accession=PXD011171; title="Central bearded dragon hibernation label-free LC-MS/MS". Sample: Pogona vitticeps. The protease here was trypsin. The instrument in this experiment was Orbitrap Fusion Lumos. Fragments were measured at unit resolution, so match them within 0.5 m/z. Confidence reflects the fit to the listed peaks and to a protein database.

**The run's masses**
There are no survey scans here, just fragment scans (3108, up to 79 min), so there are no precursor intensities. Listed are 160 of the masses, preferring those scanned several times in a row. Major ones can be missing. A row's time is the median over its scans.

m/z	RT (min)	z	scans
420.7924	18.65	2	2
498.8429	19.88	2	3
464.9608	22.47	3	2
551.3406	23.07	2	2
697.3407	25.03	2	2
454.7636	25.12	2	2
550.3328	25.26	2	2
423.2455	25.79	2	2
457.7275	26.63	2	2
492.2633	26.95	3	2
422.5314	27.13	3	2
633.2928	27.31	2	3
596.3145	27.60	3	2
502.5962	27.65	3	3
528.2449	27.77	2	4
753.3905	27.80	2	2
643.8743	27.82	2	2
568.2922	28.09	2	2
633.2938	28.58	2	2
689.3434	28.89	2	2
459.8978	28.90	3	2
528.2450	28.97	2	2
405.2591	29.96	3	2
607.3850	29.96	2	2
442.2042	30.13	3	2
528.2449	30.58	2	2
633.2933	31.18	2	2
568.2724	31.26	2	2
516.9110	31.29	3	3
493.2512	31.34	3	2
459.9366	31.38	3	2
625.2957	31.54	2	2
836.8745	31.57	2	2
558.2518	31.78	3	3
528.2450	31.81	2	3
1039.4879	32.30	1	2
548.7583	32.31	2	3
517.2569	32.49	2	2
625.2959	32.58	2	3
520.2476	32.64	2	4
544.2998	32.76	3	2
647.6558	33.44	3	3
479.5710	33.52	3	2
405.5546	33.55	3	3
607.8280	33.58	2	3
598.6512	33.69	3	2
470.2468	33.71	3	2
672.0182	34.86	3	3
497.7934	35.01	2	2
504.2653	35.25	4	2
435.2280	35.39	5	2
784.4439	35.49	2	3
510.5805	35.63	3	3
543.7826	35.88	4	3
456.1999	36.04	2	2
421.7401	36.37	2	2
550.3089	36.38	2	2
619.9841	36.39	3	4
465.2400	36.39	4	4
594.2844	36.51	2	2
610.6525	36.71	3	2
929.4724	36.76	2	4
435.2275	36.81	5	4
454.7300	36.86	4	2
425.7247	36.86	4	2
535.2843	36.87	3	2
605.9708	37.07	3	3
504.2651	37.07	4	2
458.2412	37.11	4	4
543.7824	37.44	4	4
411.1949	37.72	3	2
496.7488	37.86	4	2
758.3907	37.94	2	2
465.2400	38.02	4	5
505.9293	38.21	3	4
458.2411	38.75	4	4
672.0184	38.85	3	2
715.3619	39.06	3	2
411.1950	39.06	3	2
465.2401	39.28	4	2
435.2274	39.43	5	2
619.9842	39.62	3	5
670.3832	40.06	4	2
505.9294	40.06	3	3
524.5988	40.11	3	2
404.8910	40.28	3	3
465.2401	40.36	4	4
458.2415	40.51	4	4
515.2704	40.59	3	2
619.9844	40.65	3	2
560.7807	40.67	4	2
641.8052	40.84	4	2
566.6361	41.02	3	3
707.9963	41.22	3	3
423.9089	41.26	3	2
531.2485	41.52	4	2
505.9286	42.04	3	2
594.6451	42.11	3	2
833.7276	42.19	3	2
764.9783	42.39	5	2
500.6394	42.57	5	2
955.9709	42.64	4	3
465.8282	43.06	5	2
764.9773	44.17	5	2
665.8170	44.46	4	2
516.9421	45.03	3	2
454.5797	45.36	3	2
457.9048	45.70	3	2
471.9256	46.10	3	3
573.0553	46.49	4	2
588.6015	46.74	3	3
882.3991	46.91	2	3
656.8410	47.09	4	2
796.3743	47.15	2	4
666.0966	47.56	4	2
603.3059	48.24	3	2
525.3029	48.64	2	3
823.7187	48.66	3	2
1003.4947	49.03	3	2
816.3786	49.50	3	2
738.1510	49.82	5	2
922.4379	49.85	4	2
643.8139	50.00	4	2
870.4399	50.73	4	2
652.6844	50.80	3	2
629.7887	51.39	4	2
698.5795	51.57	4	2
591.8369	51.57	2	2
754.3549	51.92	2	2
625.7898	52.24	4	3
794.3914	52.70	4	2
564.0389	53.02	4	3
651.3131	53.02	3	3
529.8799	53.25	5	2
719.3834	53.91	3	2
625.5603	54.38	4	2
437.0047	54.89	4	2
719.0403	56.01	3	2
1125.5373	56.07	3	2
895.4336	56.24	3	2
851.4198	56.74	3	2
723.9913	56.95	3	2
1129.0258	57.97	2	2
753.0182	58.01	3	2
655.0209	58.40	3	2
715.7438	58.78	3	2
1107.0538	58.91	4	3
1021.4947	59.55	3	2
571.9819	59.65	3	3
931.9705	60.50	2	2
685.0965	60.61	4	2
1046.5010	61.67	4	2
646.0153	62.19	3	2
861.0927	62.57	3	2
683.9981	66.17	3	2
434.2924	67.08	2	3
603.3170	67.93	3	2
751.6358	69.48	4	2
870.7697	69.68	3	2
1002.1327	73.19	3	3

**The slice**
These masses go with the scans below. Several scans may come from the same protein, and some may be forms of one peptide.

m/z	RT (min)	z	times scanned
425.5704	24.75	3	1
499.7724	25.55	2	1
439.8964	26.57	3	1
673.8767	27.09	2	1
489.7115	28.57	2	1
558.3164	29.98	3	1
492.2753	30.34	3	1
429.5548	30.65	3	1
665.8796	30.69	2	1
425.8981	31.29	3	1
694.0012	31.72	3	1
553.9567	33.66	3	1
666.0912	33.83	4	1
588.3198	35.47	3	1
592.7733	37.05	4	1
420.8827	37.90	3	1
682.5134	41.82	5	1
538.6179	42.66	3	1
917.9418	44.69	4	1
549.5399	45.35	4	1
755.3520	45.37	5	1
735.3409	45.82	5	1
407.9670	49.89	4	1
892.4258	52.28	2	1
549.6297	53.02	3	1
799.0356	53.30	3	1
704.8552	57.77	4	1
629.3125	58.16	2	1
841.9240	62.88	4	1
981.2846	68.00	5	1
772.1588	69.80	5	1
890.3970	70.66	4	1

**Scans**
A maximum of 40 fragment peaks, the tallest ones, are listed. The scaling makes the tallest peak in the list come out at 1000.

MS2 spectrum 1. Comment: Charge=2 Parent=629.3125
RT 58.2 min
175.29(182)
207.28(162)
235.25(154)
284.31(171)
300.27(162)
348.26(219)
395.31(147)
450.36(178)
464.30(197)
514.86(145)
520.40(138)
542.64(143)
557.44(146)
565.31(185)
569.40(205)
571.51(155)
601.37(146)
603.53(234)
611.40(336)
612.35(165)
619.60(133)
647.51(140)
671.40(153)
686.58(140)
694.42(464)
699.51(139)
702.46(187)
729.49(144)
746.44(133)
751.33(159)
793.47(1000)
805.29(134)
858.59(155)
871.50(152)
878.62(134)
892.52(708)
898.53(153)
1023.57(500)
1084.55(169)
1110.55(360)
Assignments: y4+ at 450.36; y5+ +D at 565.31; y6+ +E at 694.42; y7+ +V at 793.47; y8+ +V at 892.52; y9+ +M at 1023.57; y10+ +S at 1110.55; b2+ +FS at 235.25; a2+ at 207.28
Peptide: FSMVVEDGFVK
Est. probability: 0.99

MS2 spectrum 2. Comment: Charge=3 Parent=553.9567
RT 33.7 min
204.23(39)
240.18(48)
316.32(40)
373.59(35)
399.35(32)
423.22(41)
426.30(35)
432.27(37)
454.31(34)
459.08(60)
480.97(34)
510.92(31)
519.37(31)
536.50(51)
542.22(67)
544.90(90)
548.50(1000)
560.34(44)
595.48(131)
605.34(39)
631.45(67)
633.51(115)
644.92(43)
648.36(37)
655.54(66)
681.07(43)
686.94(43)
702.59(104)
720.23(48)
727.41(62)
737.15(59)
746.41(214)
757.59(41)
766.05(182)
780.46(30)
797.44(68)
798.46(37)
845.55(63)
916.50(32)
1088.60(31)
Assignments: y2+ +GK at 204.23; y4+ +VE at 432.27; y5+ +K at 560.34; y6+ +A at 631.45; y7+ +D at 746.41; y8+ +V at 845.55; y8++ at 423.22; y9+ +A at 916.50; y9++ at 459.08; y11+ +GD at 1088.60; y11++ at 544.90; y12++ +T at 595.48; y13++ +V at 644.92; y14++ +D at 702.59; y15++ +K at 766.05; b2-NH3+ at 240.18; b4-NH3+ at 454.31; b7-NH3+ at 727.41; b8-H2O+ at 797.44; b8-H2O+ iso1 at 798.46
Peptide: QKDVTGDAVDAKVEGK
Est. probability: 0.99

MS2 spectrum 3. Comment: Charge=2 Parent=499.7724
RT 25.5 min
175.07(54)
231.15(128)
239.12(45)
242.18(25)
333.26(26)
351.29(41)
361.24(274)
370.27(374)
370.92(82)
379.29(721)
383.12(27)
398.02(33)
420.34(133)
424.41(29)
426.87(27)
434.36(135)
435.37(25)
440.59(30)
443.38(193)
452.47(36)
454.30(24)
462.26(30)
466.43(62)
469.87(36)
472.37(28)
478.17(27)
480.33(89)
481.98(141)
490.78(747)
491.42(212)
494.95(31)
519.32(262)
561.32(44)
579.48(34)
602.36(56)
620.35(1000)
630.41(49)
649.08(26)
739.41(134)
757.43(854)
Assignments: y1+ +R at 175.07; y3+ +SA at 333.26; y4+ +S at 420.34; y5+ +V at 519.32; y6+ +T at 620.35; y7+ +H at 757.43; y8++ +K at 443.38; b2+ +[+42.0106]-AK at 242.18; b4+ +HT at 480.33; b5+ +V at 579.48; y6-H2O+ at 602.36; y7-H2O+ at 739.41; y7-H2O++ at 370.27; y8-H2O++ at 434.36; b3-H2O+ at 361.24; b4-H2O+ at 462.26; b5-H2O+ at 561.32; a3+ at 351.29; b3+ or y7++ at 379.29; prec-H2O++ at 490.78
Peptide: [+42.0106]-AKHTVSSAR
Est. probability: 0.99

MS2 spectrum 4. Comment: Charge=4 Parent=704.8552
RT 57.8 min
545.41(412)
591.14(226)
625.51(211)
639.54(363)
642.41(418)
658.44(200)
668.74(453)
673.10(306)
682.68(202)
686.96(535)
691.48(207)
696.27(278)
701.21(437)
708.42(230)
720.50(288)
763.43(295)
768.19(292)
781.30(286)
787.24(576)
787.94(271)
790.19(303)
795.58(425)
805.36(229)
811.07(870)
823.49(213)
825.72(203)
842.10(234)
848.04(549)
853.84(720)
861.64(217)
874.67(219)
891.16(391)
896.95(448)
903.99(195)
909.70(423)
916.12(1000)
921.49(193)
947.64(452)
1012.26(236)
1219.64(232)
Assignments: y5+ at 545.41; y6+ +Y at 708.42; y7+ +S at 795.58; y8+ +N at 909.70; y10+ +YF at 1219.64; y14++ at 823.49; y16++ +FT at 947.64; y20+++ at 787.24; y21+++ +A at 811.07; y23+++ +EE at 896.95; y24+++ +G at 916.12; b7+ at 658.44; y6-NH3+ at 691.48
Peptide: AGEEAAEHQFTGIKKYFNSYTLVGR
Est. probability: 0.99

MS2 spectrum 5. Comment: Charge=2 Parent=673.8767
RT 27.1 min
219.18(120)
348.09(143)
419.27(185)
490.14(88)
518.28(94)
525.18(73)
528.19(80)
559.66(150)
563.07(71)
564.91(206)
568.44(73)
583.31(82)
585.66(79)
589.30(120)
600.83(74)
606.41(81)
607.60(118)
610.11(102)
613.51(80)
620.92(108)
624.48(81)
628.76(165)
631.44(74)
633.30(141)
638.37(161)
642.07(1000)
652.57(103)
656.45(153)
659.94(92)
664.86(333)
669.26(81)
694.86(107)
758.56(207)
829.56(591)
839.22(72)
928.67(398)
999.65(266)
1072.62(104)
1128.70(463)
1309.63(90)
Assignments: y7+ at 758.56; y8+ +A at 829.56; y9+ +V at 928.67; y10+ +A at 999.65; y11+ +E at 1128.70; y11++ at 564.91; y12++ +M[+15.9949] at 638.37; b2+ +AM[+15.9949] at 219.18; b3+ +E at 348.09; b4+ +A at 419.27; b5+ +V at 518.28; b6+ +A at 589.30; b11+ at 1072.62; b12++ +K at 600.83; prec-H2O++ at 664.86
Peptide: AM[+15.9949]EAVAAQGKVKK
Est. probability: 0.99

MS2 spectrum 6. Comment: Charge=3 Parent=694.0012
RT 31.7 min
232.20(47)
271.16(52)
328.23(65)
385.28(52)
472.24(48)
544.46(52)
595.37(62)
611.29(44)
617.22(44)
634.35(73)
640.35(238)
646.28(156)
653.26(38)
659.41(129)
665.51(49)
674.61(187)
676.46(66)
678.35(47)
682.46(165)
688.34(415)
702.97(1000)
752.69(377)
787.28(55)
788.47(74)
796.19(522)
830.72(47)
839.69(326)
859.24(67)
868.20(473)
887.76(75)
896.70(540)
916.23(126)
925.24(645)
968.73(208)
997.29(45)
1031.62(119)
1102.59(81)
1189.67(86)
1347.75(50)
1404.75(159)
Assignments: y4+ at 544.46; y5+ +D at 659.41; y6+ +E at 788.47; y8+ +NE at 1031.62; y9+ +A at 1102.59; y10+ +S at 1189.67; y10++ at 595.37; y12+ +GT at 1347.75; y12++ at 674.61; y13+ +G at 1404.75; y13++ at 702.97; y14++ +V at 752.69; y15++ +S at 796.19; y16++ +S at 839.69; y17++ +G at 868.20; y18++ +G at 896.70; y19++ +G at 925.24; y19+++ at 617.22; y20++ +S at 968.73; y21++ +G at 997.29; b3+ +SGS at 232.20; b9+ at 676.46; y12-H2O++ at 665.51; y19-H2O++ at 916.23; b4-H2O+ at 271.16; b5-H2O+ at 328.23; b6-H2O+ at 385.28; b7-H2O+ at 472.24; y20-H2O+++ or y20-NH3+++ at 640.35; y20+++ or y11++ at 646.28; prec-H2O+++ at 688.34
Peptide: SGSGGGSSVGGTSANEEDLKKR
Est. probability: 0.99

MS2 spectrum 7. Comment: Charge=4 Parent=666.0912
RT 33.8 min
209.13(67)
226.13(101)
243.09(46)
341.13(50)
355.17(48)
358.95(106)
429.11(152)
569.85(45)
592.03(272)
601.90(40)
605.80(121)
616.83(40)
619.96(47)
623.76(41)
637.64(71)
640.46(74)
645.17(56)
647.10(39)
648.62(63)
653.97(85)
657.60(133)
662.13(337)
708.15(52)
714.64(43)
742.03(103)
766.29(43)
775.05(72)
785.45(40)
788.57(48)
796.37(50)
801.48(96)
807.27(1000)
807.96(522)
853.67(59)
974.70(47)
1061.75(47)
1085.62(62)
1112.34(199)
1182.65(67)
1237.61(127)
Assignments: y9+ at 1085.62; y10+ +P at 1182.65; y10++ at 592.03; y13++ +EEE at 785.45; y14+++ +H at 569.85; y16++ +KL at 974.70; y18++ +SS at 1061.75; y18+++ at 708.15; y19++ +T at 1112.34; y19+++ at 742.03; y20+++ +V at 775.05; y21+++ +P at 807.27; b2+ +NK at 243.09; b2-NH3+ at 226.13; y21-H2O+++ or y21-NH3+++ at 801.48
Peptide: NKPVTSSKLHEEEPPQNMRPQSK
Est. probability: 0.90

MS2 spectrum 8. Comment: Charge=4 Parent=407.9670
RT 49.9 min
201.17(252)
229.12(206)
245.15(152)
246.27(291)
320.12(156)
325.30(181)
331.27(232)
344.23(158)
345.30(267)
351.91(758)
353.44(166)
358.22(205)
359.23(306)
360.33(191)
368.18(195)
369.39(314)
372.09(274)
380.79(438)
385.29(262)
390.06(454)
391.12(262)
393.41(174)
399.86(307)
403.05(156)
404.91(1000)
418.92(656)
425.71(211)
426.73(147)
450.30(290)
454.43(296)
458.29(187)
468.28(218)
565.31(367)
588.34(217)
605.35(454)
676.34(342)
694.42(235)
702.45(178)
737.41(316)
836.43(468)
Compared with scan 1, this peptide measures about 371.23 Da heavier. Shared peaks include scan 1's y4+, y5+ and y6+.
Assignments: y2+ +VK at 246.27; y3+ +F at 393.41; y4+ +G at 450.30; y5+ +D at 565.31; y6+ +E at 694.42; b6+ at 737.41; b6++ at 369.39; b7+ +V at 836.43; b7++ at 418.92; b8++ +V at 468.28; b5-H2O+ at 588.34; a3+ at 344.23
Peptide: SKRFSMVVEDGFVK
Est. probability: 0.99

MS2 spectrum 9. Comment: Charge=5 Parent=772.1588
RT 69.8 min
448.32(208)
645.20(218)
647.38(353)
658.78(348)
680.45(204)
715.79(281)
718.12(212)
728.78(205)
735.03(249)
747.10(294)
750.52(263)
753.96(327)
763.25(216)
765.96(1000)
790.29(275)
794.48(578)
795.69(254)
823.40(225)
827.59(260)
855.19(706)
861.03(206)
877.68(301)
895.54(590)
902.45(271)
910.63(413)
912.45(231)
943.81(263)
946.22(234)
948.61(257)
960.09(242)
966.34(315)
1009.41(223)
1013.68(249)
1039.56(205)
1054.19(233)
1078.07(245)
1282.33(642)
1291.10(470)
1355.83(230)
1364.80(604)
Assignments: y6+ at 647.38; y7+ +F at 794.48; y8+ +T at 895.54; y8++ at 448.32; y9+ +A at 966.34; b18++ at 1054.19; b22++ at 1291.10; b23++ +F at 1364.80; y9-H2O+ at 948.61; b22-H2O++ at 1282.33; b23-H2O++ at 1355.83; y14++ or b21+++ at 827.59
Peptide: SEDSEHFKAFEDAAEEFHPYITFYATFDSKVAK
Est. probability: 0.90

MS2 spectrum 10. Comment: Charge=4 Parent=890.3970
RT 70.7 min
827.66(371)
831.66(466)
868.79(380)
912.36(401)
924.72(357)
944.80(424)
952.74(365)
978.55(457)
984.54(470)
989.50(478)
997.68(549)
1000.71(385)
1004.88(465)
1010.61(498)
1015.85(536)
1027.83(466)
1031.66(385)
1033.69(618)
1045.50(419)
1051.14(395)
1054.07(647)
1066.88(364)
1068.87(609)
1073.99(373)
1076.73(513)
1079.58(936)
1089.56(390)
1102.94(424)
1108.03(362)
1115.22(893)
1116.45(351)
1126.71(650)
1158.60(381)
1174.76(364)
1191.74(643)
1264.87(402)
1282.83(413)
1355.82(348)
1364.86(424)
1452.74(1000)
Assignments: y7+ at 831.66; y8+ +F at 978.55; y9+ +T at 1079.58; y11+ +YI at 1355.82; y12+ +P at 1452.74; y17++ at 1033.69; y19++ +DA at 1126.71; y21++ +FE at 1264.87; b9+ at 1031.66; b18++ at 1054.07
Peptide: SEDSEHFKAFEDAAEEFHPYITFYATFDSK
Est. probability: 0.90

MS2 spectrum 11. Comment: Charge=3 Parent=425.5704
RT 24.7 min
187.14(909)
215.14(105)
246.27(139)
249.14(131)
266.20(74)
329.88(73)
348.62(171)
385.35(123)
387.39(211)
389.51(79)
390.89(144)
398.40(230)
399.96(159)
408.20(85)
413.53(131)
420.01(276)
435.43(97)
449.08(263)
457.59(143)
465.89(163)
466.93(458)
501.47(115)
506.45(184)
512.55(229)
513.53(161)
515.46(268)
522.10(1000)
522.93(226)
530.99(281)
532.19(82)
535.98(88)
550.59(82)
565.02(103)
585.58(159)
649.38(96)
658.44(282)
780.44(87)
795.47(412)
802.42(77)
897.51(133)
Assignments: y2+ +VK at 246.27; y6+ at 658.44; y6++ at 329.88; y7+ +H at 795.47; y7++ at 398.40; y7+++ at 266.20; y8++ +H at 466.93; y9++ +Q at 530.99; y10+++ +V at 387.39; b2+ +DV at 215.14; b7+ at 802.42; b8++ +K at 465.89; b9++ +V at 515.46; b10++ +V at 565.02; b9-H2O++ at 506.45; a2+ at 187.14
Peptide: DVQHHGQKVVK
Est. probability: 0.99

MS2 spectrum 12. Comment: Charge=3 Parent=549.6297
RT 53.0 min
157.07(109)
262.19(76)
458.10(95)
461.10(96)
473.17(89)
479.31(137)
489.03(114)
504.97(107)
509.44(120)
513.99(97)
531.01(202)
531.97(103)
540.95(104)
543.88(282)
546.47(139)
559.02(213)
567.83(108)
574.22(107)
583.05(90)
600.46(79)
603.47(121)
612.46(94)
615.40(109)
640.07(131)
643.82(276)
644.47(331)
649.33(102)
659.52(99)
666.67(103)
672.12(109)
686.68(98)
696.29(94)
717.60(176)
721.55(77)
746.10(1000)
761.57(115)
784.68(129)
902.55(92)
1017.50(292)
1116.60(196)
Assignments: y6+ at 574.22; y9+ +AEK at 902.55; y10+ +D at 1017.50; y10++ at 509.44; y11+ +V at 1116.60; y11++ at 559.02; y12++ +L at 615.40; y13++ +G at 643.82; y14++ +F at 717.60; y15++ +G at 746.10; b2+ +GV at 157.07; b10++ at 473.17; prec-H2O+++ at 543.88
Peptide: GVGFGLVDAEKDAAVAK
Est. probability: 0.99

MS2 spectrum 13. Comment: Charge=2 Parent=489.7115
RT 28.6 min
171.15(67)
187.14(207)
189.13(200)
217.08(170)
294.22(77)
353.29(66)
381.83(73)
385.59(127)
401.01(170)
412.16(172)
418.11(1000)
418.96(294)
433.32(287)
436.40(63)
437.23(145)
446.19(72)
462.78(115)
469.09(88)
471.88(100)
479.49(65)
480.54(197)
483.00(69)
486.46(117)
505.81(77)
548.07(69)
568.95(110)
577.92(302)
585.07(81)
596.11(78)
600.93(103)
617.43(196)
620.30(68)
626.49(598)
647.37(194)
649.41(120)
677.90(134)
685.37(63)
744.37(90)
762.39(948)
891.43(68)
Assignments: y2+ +FK at 294.22; y5+ +SEH at 647.37; y6+ +D at 762.39; y6++ at 381.83; y7+ +E at 891.43; y7++ at 446.19; b2+ +SE at 217.08; b5+ +DSE at 548.07; b6+ +H at 685.37; y6-H2O+ at 744.37; b4-H2O+ at 401.01; a2+ at 189.13; prec-H2O++ at 480.54
Peptide: SEDSEHFK
Est. probability: 0.99

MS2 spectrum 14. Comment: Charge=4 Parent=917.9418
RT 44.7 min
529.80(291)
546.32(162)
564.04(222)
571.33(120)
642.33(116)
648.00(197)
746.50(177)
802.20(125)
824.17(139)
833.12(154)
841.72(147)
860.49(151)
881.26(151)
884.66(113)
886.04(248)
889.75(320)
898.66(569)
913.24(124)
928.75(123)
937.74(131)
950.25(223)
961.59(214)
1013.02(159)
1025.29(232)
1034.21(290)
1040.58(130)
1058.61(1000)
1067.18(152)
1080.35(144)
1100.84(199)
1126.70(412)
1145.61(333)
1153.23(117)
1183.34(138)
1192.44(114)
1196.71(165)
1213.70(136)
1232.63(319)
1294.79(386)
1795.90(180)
Assignments: y4+ at 546.32; y6+ +SI at 746.50; y7+ +N at 860.49; y9+ +PT at 1058.61; y9++ at 529.80; y10+ +S at 1145.61; y11+ +S at 1232.63; y15++ at 802.20; y18++ +PSS at 937.74; b19+ at 1795.90; b19++ at 898.66; b22++ +PSS at 1034.21; y5-NH3+ at 642.33; y9-H2O+ at 1040.58; b18-H2O++ at 833.12; b19-H2O++ at 889.75; y8+ or b10+ at 961.59
Peptide: SKKGSSEASVSSNASTSSIPSSPSDASSPTNSIIEER
Est. probability: 0.90

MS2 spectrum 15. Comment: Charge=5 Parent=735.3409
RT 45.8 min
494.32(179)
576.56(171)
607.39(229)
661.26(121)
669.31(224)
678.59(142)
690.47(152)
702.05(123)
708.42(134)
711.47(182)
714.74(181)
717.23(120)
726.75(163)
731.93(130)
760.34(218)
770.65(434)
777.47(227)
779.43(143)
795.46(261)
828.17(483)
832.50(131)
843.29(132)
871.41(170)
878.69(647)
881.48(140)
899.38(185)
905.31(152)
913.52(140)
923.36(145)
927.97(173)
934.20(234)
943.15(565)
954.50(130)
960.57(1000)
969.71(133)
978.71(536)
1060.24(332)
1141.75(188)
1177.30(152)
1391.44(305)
Assignments: y9++ at 576.56; y11++ +AD at 669.31; y13++ +SD at 770.65; y15++ +TD at 878.69; y16++ +E at 943.15; y17++ +A at 978.71; y18++ +Y at 1060.24; y20++ +AY at 1177.30; y24++ at 1391.44; y24+++ at 927.97; y25+++ +P at 960.57; b4+ at 494.32; b5+ +I at 607.39; b6+ +T at 708.42; b7+ +S at 795.46; b12++ at 661.26; y16-H2O++ at 934.20; y17-H2O++ at 969.71; b6-H2O+ at 690.47; b7-H2O+ at 777.47; y14++ or y21+++ at 828.17; y19++ or y30+++ at 1141.75; prec-H2O^5 at 731.93
Peptide: HLENITSPPDSEAYYAETDSDADNIAQEKHRR
Est. probability: 0.99

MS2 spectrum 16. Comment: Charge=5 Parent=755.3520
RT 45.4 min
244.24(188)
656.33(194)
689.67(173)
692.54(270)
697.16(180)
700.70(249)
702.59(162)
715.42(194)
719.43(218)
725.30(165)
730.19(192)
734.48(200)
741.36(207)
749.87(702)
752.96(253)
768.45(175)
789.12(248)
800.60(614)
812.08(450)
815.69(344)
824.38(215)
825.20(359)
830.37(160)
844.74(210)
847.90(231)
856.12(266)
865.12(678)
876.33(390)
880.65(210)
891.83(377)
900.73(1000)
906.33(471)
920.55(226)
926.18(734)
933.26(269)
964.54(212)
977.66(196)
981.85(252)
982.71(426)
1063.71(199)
Assignments: y5+ at 697.16; y6+ +A at 768.45; y12++ at 692.54; y13++ +D at 749.87; y14++ +T at 800.60; y16++ +AE at 900.73; y17++ +Y at 981.85; y18++ +Y at 1063.71; b8+ at 964.54; b14++ at 789.12; b15++ +A at 824.38; b16++ +Y at 906.33; y15++ or b23+++ at 865.12
Peptide: QKHLENITSPPDSEAYYAETDSDADNIAQEKHR
Est. probability: 0.90

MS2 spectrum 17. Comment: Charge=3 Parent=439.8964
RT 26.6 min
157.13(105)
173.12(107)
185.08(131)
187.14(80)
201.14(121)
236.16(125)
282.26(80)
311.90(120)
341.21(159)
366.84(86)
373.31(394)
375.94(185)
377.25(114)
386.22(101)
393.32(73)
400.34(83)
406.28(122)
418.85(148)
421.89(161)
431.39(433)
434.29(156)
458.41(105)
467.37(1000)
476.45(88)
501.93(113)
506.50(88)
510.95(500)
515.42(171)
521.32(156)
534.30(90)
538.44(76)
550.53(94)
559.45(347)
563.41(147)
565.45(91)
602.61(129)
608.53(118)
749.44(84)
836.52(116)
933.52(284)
Assignments: y4+ at 406.28; y5+ +K at 534.30; y7+ +SQ at 749.44; y8+ +S at 836.52; y8++ at 418.85; y9+ +P at 933.52; y9++ at 467.37; y10++ +S at 510.95; y10+++ at 341.21; y11++ +P at 559.45; y11+++ at 373.31; b2+ +LS at 201.14; y1-H2O+ at 157.13; y9-H2O++ at 458.41; y10-H2O++ at 501.93; y11-H2O++ at 550.53; b12-H2O++ at 563.41; a2+ at 173.12; prec-H2O+++ at 434.29
Peptide: LSPSPSSQKSGSR
Est. probability: 0.99

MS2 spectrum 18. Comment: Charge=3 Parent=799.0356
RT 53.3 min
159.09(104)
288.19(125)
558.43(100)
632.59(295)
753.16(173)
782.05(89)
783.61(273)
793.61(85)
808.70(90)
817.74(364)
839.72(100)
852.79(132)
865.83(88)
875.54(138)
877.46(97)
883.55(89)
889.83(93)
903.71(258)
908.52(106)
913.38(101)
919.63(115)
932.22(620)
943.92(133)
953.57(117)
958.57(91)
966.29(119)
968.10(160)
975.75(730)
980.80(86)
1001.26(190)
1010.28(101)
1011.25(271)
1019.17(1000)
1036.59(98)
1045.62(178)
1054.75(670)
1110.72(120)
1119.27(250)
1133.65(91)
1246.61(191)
Assignments: y4+ at 558.43; y10++ at 632.59; y12++ +QL at 753.16; y13++ +E at 817.74; y15++ +GD at 903.71; y16++ +G at 932.22; y17++ +S at 975.75; y18++ +S at 1019.17; y19++ +A at 1054.75; y20++ +E at 1119.27; b2+ +SA at 159.09; b3+ +E at 288.19; b18++ at 919.63; y10-NH3+ at 1246.61; y19-H2O++ at 1045.62; b17-H2O++ at 852.79
Peptide: SAEASSGGDEQLPQMSFDINRR
Est. probability: 0.99

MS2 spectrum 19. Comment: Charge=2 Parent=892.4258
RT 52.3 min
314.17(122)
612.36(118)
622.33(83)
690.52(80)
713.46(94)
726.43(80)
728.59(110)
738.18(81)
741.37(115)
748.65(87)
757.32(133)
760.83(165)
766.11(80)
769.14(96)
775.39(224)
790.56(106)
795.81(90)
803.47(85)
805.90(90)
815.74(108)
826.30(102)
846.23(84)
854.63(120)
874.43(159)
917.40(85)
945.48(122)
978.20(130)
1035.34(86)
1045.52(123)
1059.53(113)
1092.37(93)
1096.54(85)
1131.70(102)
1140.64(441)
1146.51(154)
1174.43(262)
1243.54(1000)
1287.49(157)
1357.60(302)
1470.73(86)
Assignments: y4+ at 612.36; y5+ +Y at 775.39; y6+ +V at 874.43; y7+ +A at 945.48; y8+ +N at 1059.53; y9+ +S at 1146.51; y10+ +P at 1243.54; y10++ at 622.33; y11+ +N at 1357.60; y12+ +L at 1470.73; b3+ +AIE at 314.17; y5-H2O+ at 757.32
Peptide: AIELNPSNAVYYC[+57.0215]NR
Est. probability: 0.99

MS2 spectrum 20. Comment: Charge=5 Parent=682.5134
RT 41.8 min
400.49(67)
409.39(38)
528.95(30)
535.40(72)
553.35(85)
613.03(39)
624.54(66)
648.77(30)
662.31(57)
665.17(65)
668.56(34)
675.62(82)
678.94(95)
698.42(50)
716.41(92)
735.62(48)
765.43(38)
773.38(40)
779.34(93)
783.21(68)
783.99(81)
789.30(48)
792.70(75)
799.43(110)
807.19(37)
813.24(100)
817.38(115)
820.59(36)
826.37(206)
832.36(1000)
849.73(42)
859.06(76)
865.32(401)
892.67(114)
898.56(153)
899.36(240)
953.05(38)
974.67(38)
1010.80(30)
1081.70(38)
Assignments: none
Peptide: unassigned

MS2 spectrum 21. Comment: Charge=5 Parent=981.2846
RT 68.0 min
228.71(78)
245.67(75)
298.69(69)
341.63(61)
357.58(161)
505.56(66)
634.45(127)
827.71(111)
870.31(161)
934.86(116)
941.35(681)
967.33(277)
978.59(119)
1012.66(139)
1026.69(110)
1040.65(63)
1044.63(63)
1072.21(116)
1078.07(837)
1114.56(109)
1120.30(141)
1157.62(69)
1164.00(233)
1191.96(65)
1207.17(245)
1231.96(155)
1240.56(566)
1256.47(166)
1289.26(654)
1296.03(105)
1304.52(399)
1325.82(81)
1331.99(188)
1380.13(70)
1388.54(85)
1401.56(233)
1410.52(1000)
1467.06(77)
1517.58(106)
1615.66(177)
Assignments: y16++ at 1026.69; y19++ +NSE at 1191.96; y20++ +P at 1240.56; y21++ +K at 1304.52; y23++ +PD at 1410.52; y24++ +I at 1467.06; y24+++ at 978.59; y25++ +T at 1517.58; y27++ +PV at 1615.66; y30+++ +MEE at 1207.17; b8+ at 1040.65; y28+++ or b9-NH3+ at 1120.30; y23-H2O++ or y23-NH3++ at 1401.56
Peptide: LNEIDYYEPFMEEPVTIPDKPNSEEEIVQFLEEHRRPTLR
Est. probability: 0.90

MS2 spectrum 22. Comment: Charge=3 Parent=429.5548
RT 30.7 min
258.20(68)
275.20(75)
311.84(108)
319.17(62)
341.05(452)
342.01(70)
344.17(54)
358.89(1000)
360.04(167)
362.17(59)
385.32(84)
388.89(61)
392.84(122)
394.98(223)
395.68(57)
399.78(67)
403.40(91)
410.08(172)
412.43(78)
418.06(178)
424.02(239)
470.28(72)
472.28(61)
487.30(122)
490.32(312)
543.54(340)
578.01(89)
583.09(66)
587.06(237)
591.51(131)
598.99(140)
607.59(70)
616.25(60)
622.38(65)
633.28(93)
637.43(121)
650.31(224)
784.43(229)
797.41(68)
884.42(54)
Assignments: y2+ +QK at 275.20; y3+ +K at 403.40; y4+ +S at 490.32; y5+ +F at 637.43; y5++ at 319.17; y8++ +REY at 543.54; y9++ +S at 587.06; b4+ at 487.30; b5+ +Y at 650.31; b6+ +F at 797.41; b7+ +S at 884.42; y2-NH3+ at 258.20; y3-H2O+ at 385.32; y4-H2O+ at 472.28; y9-H2O++ at 578.01; b4-NH3+ at 470.28; b5-NH3+ at 633.28
Peptide: NSREYFSKQK
Est. probability: 0.99

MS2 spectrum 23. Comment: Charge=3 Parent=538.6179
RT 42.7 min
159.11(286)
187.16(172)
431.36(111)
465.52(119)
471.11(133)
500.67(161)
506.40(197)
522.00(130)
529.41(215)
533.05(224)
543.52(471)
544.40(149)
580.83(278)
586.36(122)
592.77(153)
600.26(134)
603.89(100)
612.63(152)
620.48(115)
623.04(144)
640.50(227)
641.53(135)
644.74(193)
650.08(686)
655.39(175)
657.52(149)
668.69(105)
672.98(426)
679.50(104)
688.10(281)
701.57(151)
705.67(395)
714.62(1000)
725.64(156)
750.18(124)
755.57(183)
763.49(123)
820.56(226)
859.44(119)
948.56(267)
Assignments: y3+ +QRK at 431.36; y4+ +L at 544.40; y5+ +L at 657.52; y6+ +Y at 820.56; y7+ +Q at 948.56; y8++ +H at 543.52; y10++ +NV at 650.08; y11++ +E at 714.62; y12++ +A at 750.18; y12+++ at 500.67; b2+ +DA at 187.16; b5+ +ENV at 529.41; y5-NH3+ at 640.50; y11-H2O++ at 705.67; b12-H2O++ at 725.64; a2+ at 159.11; y9++ or b10++ at 592.77
Peptide: DAENVHQYLLQRK
Est. probability: 0.99

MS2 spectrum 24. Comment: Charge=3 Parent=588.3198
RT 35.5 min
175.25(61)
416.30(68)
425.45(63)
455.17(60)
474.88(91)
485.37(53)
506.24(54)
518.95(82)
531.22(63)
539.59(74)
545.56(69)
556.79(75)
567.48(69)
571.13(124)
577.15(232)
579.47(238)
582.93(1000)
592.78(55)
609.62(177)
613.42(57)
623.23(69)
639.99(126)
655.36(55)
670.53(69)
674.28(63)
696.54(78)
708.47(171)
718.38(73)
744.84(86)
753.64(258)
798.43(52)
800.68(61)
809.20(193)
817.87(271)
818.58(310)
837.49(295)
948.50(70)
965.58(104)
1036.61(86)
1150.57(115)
Assignments: none
Peptide: unknown

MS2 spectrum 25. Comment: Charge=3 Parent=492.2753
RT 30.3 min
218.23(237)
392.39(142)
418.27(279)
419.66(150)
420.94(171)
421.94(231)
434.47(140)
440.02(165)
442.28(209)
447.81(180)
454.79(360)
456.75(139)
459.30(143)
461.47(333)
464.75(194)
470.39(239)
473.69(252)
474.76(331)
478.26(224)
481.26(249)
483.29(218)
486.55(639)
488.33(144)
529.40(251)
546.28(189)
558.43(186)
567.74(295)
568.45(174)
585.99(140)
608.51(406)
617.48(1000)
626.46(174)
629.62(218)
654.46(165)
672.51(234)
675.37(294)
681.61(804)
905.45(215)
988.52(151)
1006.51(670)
Assignments: y2+ +AK at 218.23; y4+ +AE at 418.27; y5+ +Q at 546.28; y6+ +E at 675.37; y8+ +TE at 905.45; y9+ +T at 1006.51; y10++ +K at 567.74; y11++ +V at 617.48; y12++ +K at 681.61; y12+++ at 454.79; b9++ at 529.40; b11++ +AE at 629.62; y9-H2O+ at 988.52; y11-H2O++ at 608.51; y12-H2O++ at 672.51; b6-NH3+ at 654.46; b8-NH3++ or b8-H2O++ at 456.75; prec-H2O+++ at 486.55
Peptide: LKVKTTEEQAEAK
Est. probability: 0.99

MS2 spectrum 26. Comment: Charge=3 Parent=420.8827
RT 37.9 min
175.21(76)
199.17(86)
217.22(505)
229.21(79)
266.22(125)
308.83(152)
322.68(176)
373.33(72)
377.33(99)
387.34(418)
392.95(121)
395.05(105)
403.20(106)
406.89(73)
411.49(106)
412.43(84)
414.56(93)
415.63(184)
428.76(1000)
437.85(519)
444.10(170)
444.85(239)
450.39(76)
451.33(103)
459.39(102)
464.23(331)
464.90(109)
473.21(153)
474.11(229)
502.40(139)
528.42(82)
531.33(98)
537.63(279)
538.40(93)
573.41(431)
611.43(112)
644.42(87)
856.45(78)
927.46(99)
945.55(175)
Assignments: y2+ +PT at 217.22; y4+ +AV at 387.34; b4+ at 474.11; b5+ +G at 531.33; b5++ at 266.22; b6+ +L at 644.42; b6++ at 322.68; b8++ +ET at 437.85; b9+ +A at 945.55; b9++ at 473.21; y2-H2O+ at 199.17; b8-H2O+ at 856.45; b8-H2O++ at 428.76; b9-H2O+ at 927.46; b9-H2O++ at 464.23
Peptide: HAQHGLETAVPT
Est. probability: 0.99

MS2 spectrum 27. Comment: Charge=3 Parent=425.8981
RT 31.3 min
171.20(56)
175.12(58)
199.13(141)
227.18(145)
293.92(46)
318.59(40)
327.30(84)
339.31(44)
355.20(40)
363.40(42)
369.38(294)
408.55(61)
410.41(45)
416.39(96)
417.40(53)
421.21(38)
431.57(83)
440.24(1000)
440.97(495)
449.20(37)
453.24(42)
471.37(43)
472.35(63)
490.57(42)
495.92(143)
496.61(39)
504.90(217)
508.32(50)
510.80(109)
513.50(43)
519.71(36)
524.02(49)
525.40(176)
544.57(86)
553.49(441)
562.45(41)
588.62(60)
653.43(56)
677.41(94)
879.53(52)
Assignments: y1+ +R at 175.12; y4+ +PPR at 525.40; y5+ +Q at 653.43; y5++ at 327.30; y7+ +PE at 879.53; y7++ at 440.24; y8++ +E at 504.90; y9++ +P at 553.49; b2+ +VA at 171.20; b4++ +PE at 199.13; y4-NH3+ at 508.32; y8-H2O++ at 495.92; y9-H2O++ at 544.57
Peptide: VAPEPEQPPRR
Est. probability: 0.99

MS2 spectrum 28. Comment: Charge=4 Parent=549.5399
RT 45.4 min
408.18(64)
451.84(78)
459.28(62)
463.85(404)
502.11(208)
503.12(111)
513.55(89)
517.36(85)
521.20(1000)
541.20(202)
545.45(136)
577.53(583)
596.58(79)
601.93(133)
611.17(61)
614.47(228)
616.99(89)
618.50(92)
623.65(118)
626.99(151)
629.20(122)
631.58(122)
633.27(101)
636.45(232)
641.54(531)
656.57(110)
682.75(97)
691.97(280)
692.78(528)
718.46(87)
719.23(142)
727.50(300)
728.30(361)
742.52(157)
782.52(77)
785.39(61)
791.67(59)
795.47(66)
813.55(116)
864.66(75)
Assignments: y10++ at 641.54; y12++ +AT at 727.50; y13++ +Q at 791.67; b5+ at 614.47; b14+++ at 541.20; y13-H2O++ at 782.52; b9-H2O++ at 513.55; b11-H2O++ at 618.50; y11++ or b12++ at 691.97; b6+ or b13++ at 742.52; y6+ or b7+ at 813.55; prec-H2O++++ at 545.45
Peptide: LHTVYQATELPETHRMLR
Est. probability: 0.90

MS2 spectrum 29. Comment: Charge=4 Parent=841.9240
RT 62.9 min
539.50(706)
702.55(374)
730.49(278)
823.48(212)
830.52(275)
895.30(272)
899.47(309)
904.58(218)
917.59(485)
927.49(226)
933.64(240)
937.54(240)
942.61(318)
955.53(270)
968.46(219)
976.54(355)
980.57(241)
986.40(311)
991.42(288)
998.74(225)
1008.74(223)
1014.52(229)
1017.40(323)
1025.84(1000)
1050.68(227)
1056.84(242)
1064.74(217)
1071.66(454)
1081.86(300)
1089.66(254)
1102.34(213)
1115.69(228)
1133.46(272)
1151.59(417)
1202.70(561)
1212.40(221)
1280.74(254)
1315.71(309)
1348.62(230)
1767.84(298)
Assignments: y5+ at 539.50; y6+ +Y at 702.55; y7+ +Q at 830.52; y8+ +S at 917.59; y9+ +F at 1064.74; y10+ +S at 1151.59; y11+ +E at 1280.74; y15+ at 1767.84; y17++ +GK at 976.54; y18++ +P at 1025.84; y21++ +EMI at 1212.40; b8+ at 730.49; b10+ +IV at 942.61; b11+ +E at 1071.66; b12+ +M at 1202.70; b13+ +I at 1315.71; b18-H2O++ at 904.58
Peptide: SLKSGDAAIVEMIPGKPMC[+57.0215]VESFSQYPPLGR
Est. probability: 0.90

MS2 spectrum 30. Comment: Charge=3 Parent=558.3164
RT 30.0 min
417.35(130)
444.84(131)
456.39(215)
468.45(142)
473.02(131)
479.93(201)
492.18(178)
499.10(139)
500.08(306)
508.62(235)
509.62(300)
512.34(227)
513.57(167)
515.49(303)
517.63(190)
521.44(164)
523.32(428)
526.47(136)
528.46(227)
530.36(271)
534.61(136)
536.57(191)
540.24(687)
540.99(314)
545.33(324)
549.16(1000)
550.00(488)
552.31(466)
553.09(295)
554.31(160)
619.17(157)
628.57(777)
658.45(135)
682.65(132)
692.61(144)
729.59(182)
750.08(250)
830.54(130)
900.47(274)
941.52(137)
Assignments: y3+ +NQR at 417.35; y4+ +K at 545.33; y5+ +L at 658.45; y6+ +A at 729.59; y7+ +T at 830.54; y8++ +K at 479.93; y9++ +S at 523.32; y12++ +KPL at 692.61; b5+ at 515.49; b9++ at 473.02; b10++ +A at 508.62; y4-NH3+ at 528.46; b6+ or y11++ at 628.57; b14++ or y13++ at 750.08
Peptide: SSDKPLSKTALKNQR
Est. probability: 0.99

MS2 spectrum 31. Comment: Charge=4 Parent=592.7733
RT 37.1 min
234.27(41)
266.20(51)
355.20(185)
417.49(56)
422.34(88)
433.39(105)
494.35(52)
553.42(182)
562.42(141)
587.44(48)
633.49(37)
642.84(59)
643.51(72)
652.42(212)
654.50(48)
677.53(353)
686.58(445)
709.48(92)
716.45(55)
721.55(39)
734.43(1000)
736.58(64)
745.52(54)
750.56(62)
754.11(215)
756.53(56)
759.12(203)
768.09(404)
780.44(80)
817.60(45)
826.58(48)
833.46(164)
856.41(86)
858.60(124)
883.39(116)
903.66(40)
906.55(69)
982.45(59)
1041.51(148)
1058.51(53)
Assignments: none
Peptide: unidentified

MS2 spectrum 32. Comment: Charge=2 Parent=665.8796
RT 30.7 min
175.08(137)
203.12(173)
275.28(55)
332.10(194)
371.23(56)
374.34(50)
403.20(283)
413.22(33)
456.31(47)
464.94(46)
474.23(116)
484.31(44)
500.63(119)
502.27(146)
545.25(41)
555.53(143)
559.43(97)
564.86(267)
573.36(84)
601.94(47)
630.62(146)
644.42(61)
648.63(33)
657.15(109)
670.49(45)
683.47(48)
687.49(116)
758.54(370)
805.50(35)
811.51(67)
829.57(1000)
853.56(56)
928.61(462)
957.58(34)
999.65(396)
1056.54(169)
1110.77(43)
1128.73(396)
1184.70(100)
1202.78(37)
Compared with scan 5, the neutral mass is about 15.99 Da lighter. Recurring here: that scan's y7+, y8+, y9+, y10+, y11+ and y11++. Shifted by that mass: scan 5's b2+ to 203.12, b3+ to 332.10, b4+ to 403.20, b5+ to 502.27, b6+ to 573.36.
Assignments: y2+ +KK at 275.28; y3+ +V at 374.34; y5+ +GK at 559.43; y6+ +Q at 687.49; y7+ +A at 758.54; y8+ +A at 829.57; y9+ +V at 928.61; y9++ at 464.94; y10+ +A at 999.65; y10++ at 500.63; y11+ +E at 1128.73; y11++ at 564.86; y12++ +M at 630.62; b2+ +AM at 203.12; b3+ +E at 332.10; b4+ +A at 403.20; b5+ +V at 502.27; b6+ +A at 573.36; b7+ +A at 644.42; b10+ +QGK at 957.58; b11+ +V at 1056.54; b12+ +K at 1184.70; y6-NH3+ at 670.49; y11-H2O+ at 1110.77; b5-H2O+ at 484.31; a2+ at 175.08; a5+ at 474.23; a6+ at 545.25; prec-H2O++ at 657.15
Peptide: AMEAVAAQGKVKK
Est. probability: 0.99

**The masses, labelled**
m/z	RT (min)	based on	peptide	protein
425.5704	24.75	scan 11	DVQHHGQKVVK	Hemoglobin subunit alpha-D-like (A0A6J0V5V6) (or a close relative)
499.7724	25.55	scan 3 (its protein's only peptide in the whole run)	[+42.0106]-AKHTVSSAR	ARPC5 (rests on one peptide)
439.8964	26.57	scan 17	LSPSPSSQKSGSR	LMNA
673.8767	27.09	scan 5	AM[+15.9949]EAVAAQGKVKK	PGAM2
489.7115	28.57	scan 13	SEDSEHFK	CASQ1
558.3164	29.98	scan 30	SSDKPLSKTALKNQR	EIF2A
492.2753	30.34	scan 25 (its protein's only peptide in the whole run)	LKVKTTEEQAEAK	RABGGTA (rests on one peptide)
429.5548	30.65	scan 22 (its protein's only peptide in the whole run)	NSREYFSKQK	PRDX1 (rests on one peptide)
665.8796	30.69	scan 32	AMEAVAAQGKVKK	PGAM2
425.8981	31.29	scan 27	VAPEPEQPPRR	SYNPO2L
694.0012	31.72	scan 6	SGSGGGSSVGGTSANEEDLKKR	CHCHD3
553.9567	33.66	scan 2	QKDVTGDAVDAKVEGK	SYNM
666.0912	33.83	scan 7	NKPVTSSKLHEEEPPQNMRPQSK	EIF2A
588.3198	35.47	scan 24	unassigned	-
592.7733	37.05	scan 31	unassigned	-
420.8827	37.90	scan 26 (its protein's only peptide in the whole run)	HAQHGLETAVPT	SCRIB (rests on one peptide)
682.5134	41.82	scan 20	unassigned	-
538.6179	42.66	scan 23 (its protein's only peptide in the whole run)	DAENVHQYLLQRK	NPEPPS (rests on one peptide)
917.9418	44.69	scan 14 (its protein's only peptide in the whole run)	SKKGSSEASVSSNASTSSIPSSPSDASSPTNSIIEER	GYS1 (rests on one peptide)
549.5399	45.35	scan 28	LHTVYQATELPETHRMLR	ACADS
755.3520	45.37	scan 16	QKHLENITSPPDSEAYYAETDSDADNIAQEKHR	SYNPO2L
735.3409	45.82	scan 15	HLENITSPPDSEAYYAETDSDADNIAQEKHRR	SYNPO2L
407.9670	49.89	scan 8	SKRFSMVVEDGFVK	PRDX5
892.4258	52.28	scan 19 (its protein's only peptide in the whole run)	AIELNPSNAVYYC[+57.0215]NR	SGTA (rests on one peptide)
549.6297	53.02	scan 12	GVGFGLVDAEKDAAVAK	CASQ1
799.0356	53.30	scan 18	SAEASSGGDEQLPQMSFDINRR	SYNM
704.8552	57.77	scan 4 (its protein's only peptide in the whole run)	AGEEAAEHQFTGIKKYFNSYTLVGR	USMG5 (rests on one peptide)
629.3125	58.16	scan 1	FSMVVEDGFVK	PRDX5
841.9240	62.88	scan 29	SLKSGDAAIVEMIPGKPMC[+57.0215]VESFSQYPPLGR	EEF1A2
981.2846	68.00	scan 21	LNEIDYYEPFMEEPVTIPDKPNSEEEIVQFLEEHRRPTLR	CASQ1
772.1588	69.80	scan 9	SEDSEHFKAFEDAAEEFHPYITFYATFDSKVAK	CASQ1
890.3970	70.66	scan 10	SEDSEHFKAFEDAAEEFHPYITFYATFDSK	CASQ1

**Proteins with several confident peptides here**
- Scans 1 and 8: 2 peptides of Peroxiredoxin-5 (PRDX5, A0A6J0UH51). These scans cover residues 170-183 of its 206 residues.
- Scans 2 and 18: 2 peptides of Synemin (SYNM, A0ABM5EWV9). These scans cover residues 792-807 and 1162-1183 of its 1640 residues.
- Scans 7 and 30: 2 peptides of Eukaryotic translation initiation factor 2A (EIF2A, A0A6J0SRK6). These scans cover residues 453-490 of its 586 residues.
- Scans 9, 10, 12, 13 and 21: 5 peptides of Calsequestrin (CASQ1, A0A6J0U028). These scans cover residues 91-107, 176-208 and 214-253 of its 389 residues.
- Scans 15, 16 and 27: 3 peptides of Synaptopodin 2-like protein (SYNPO2L, A0A6J0TH30). These scans cover residues 135-179 of its 1073 residues.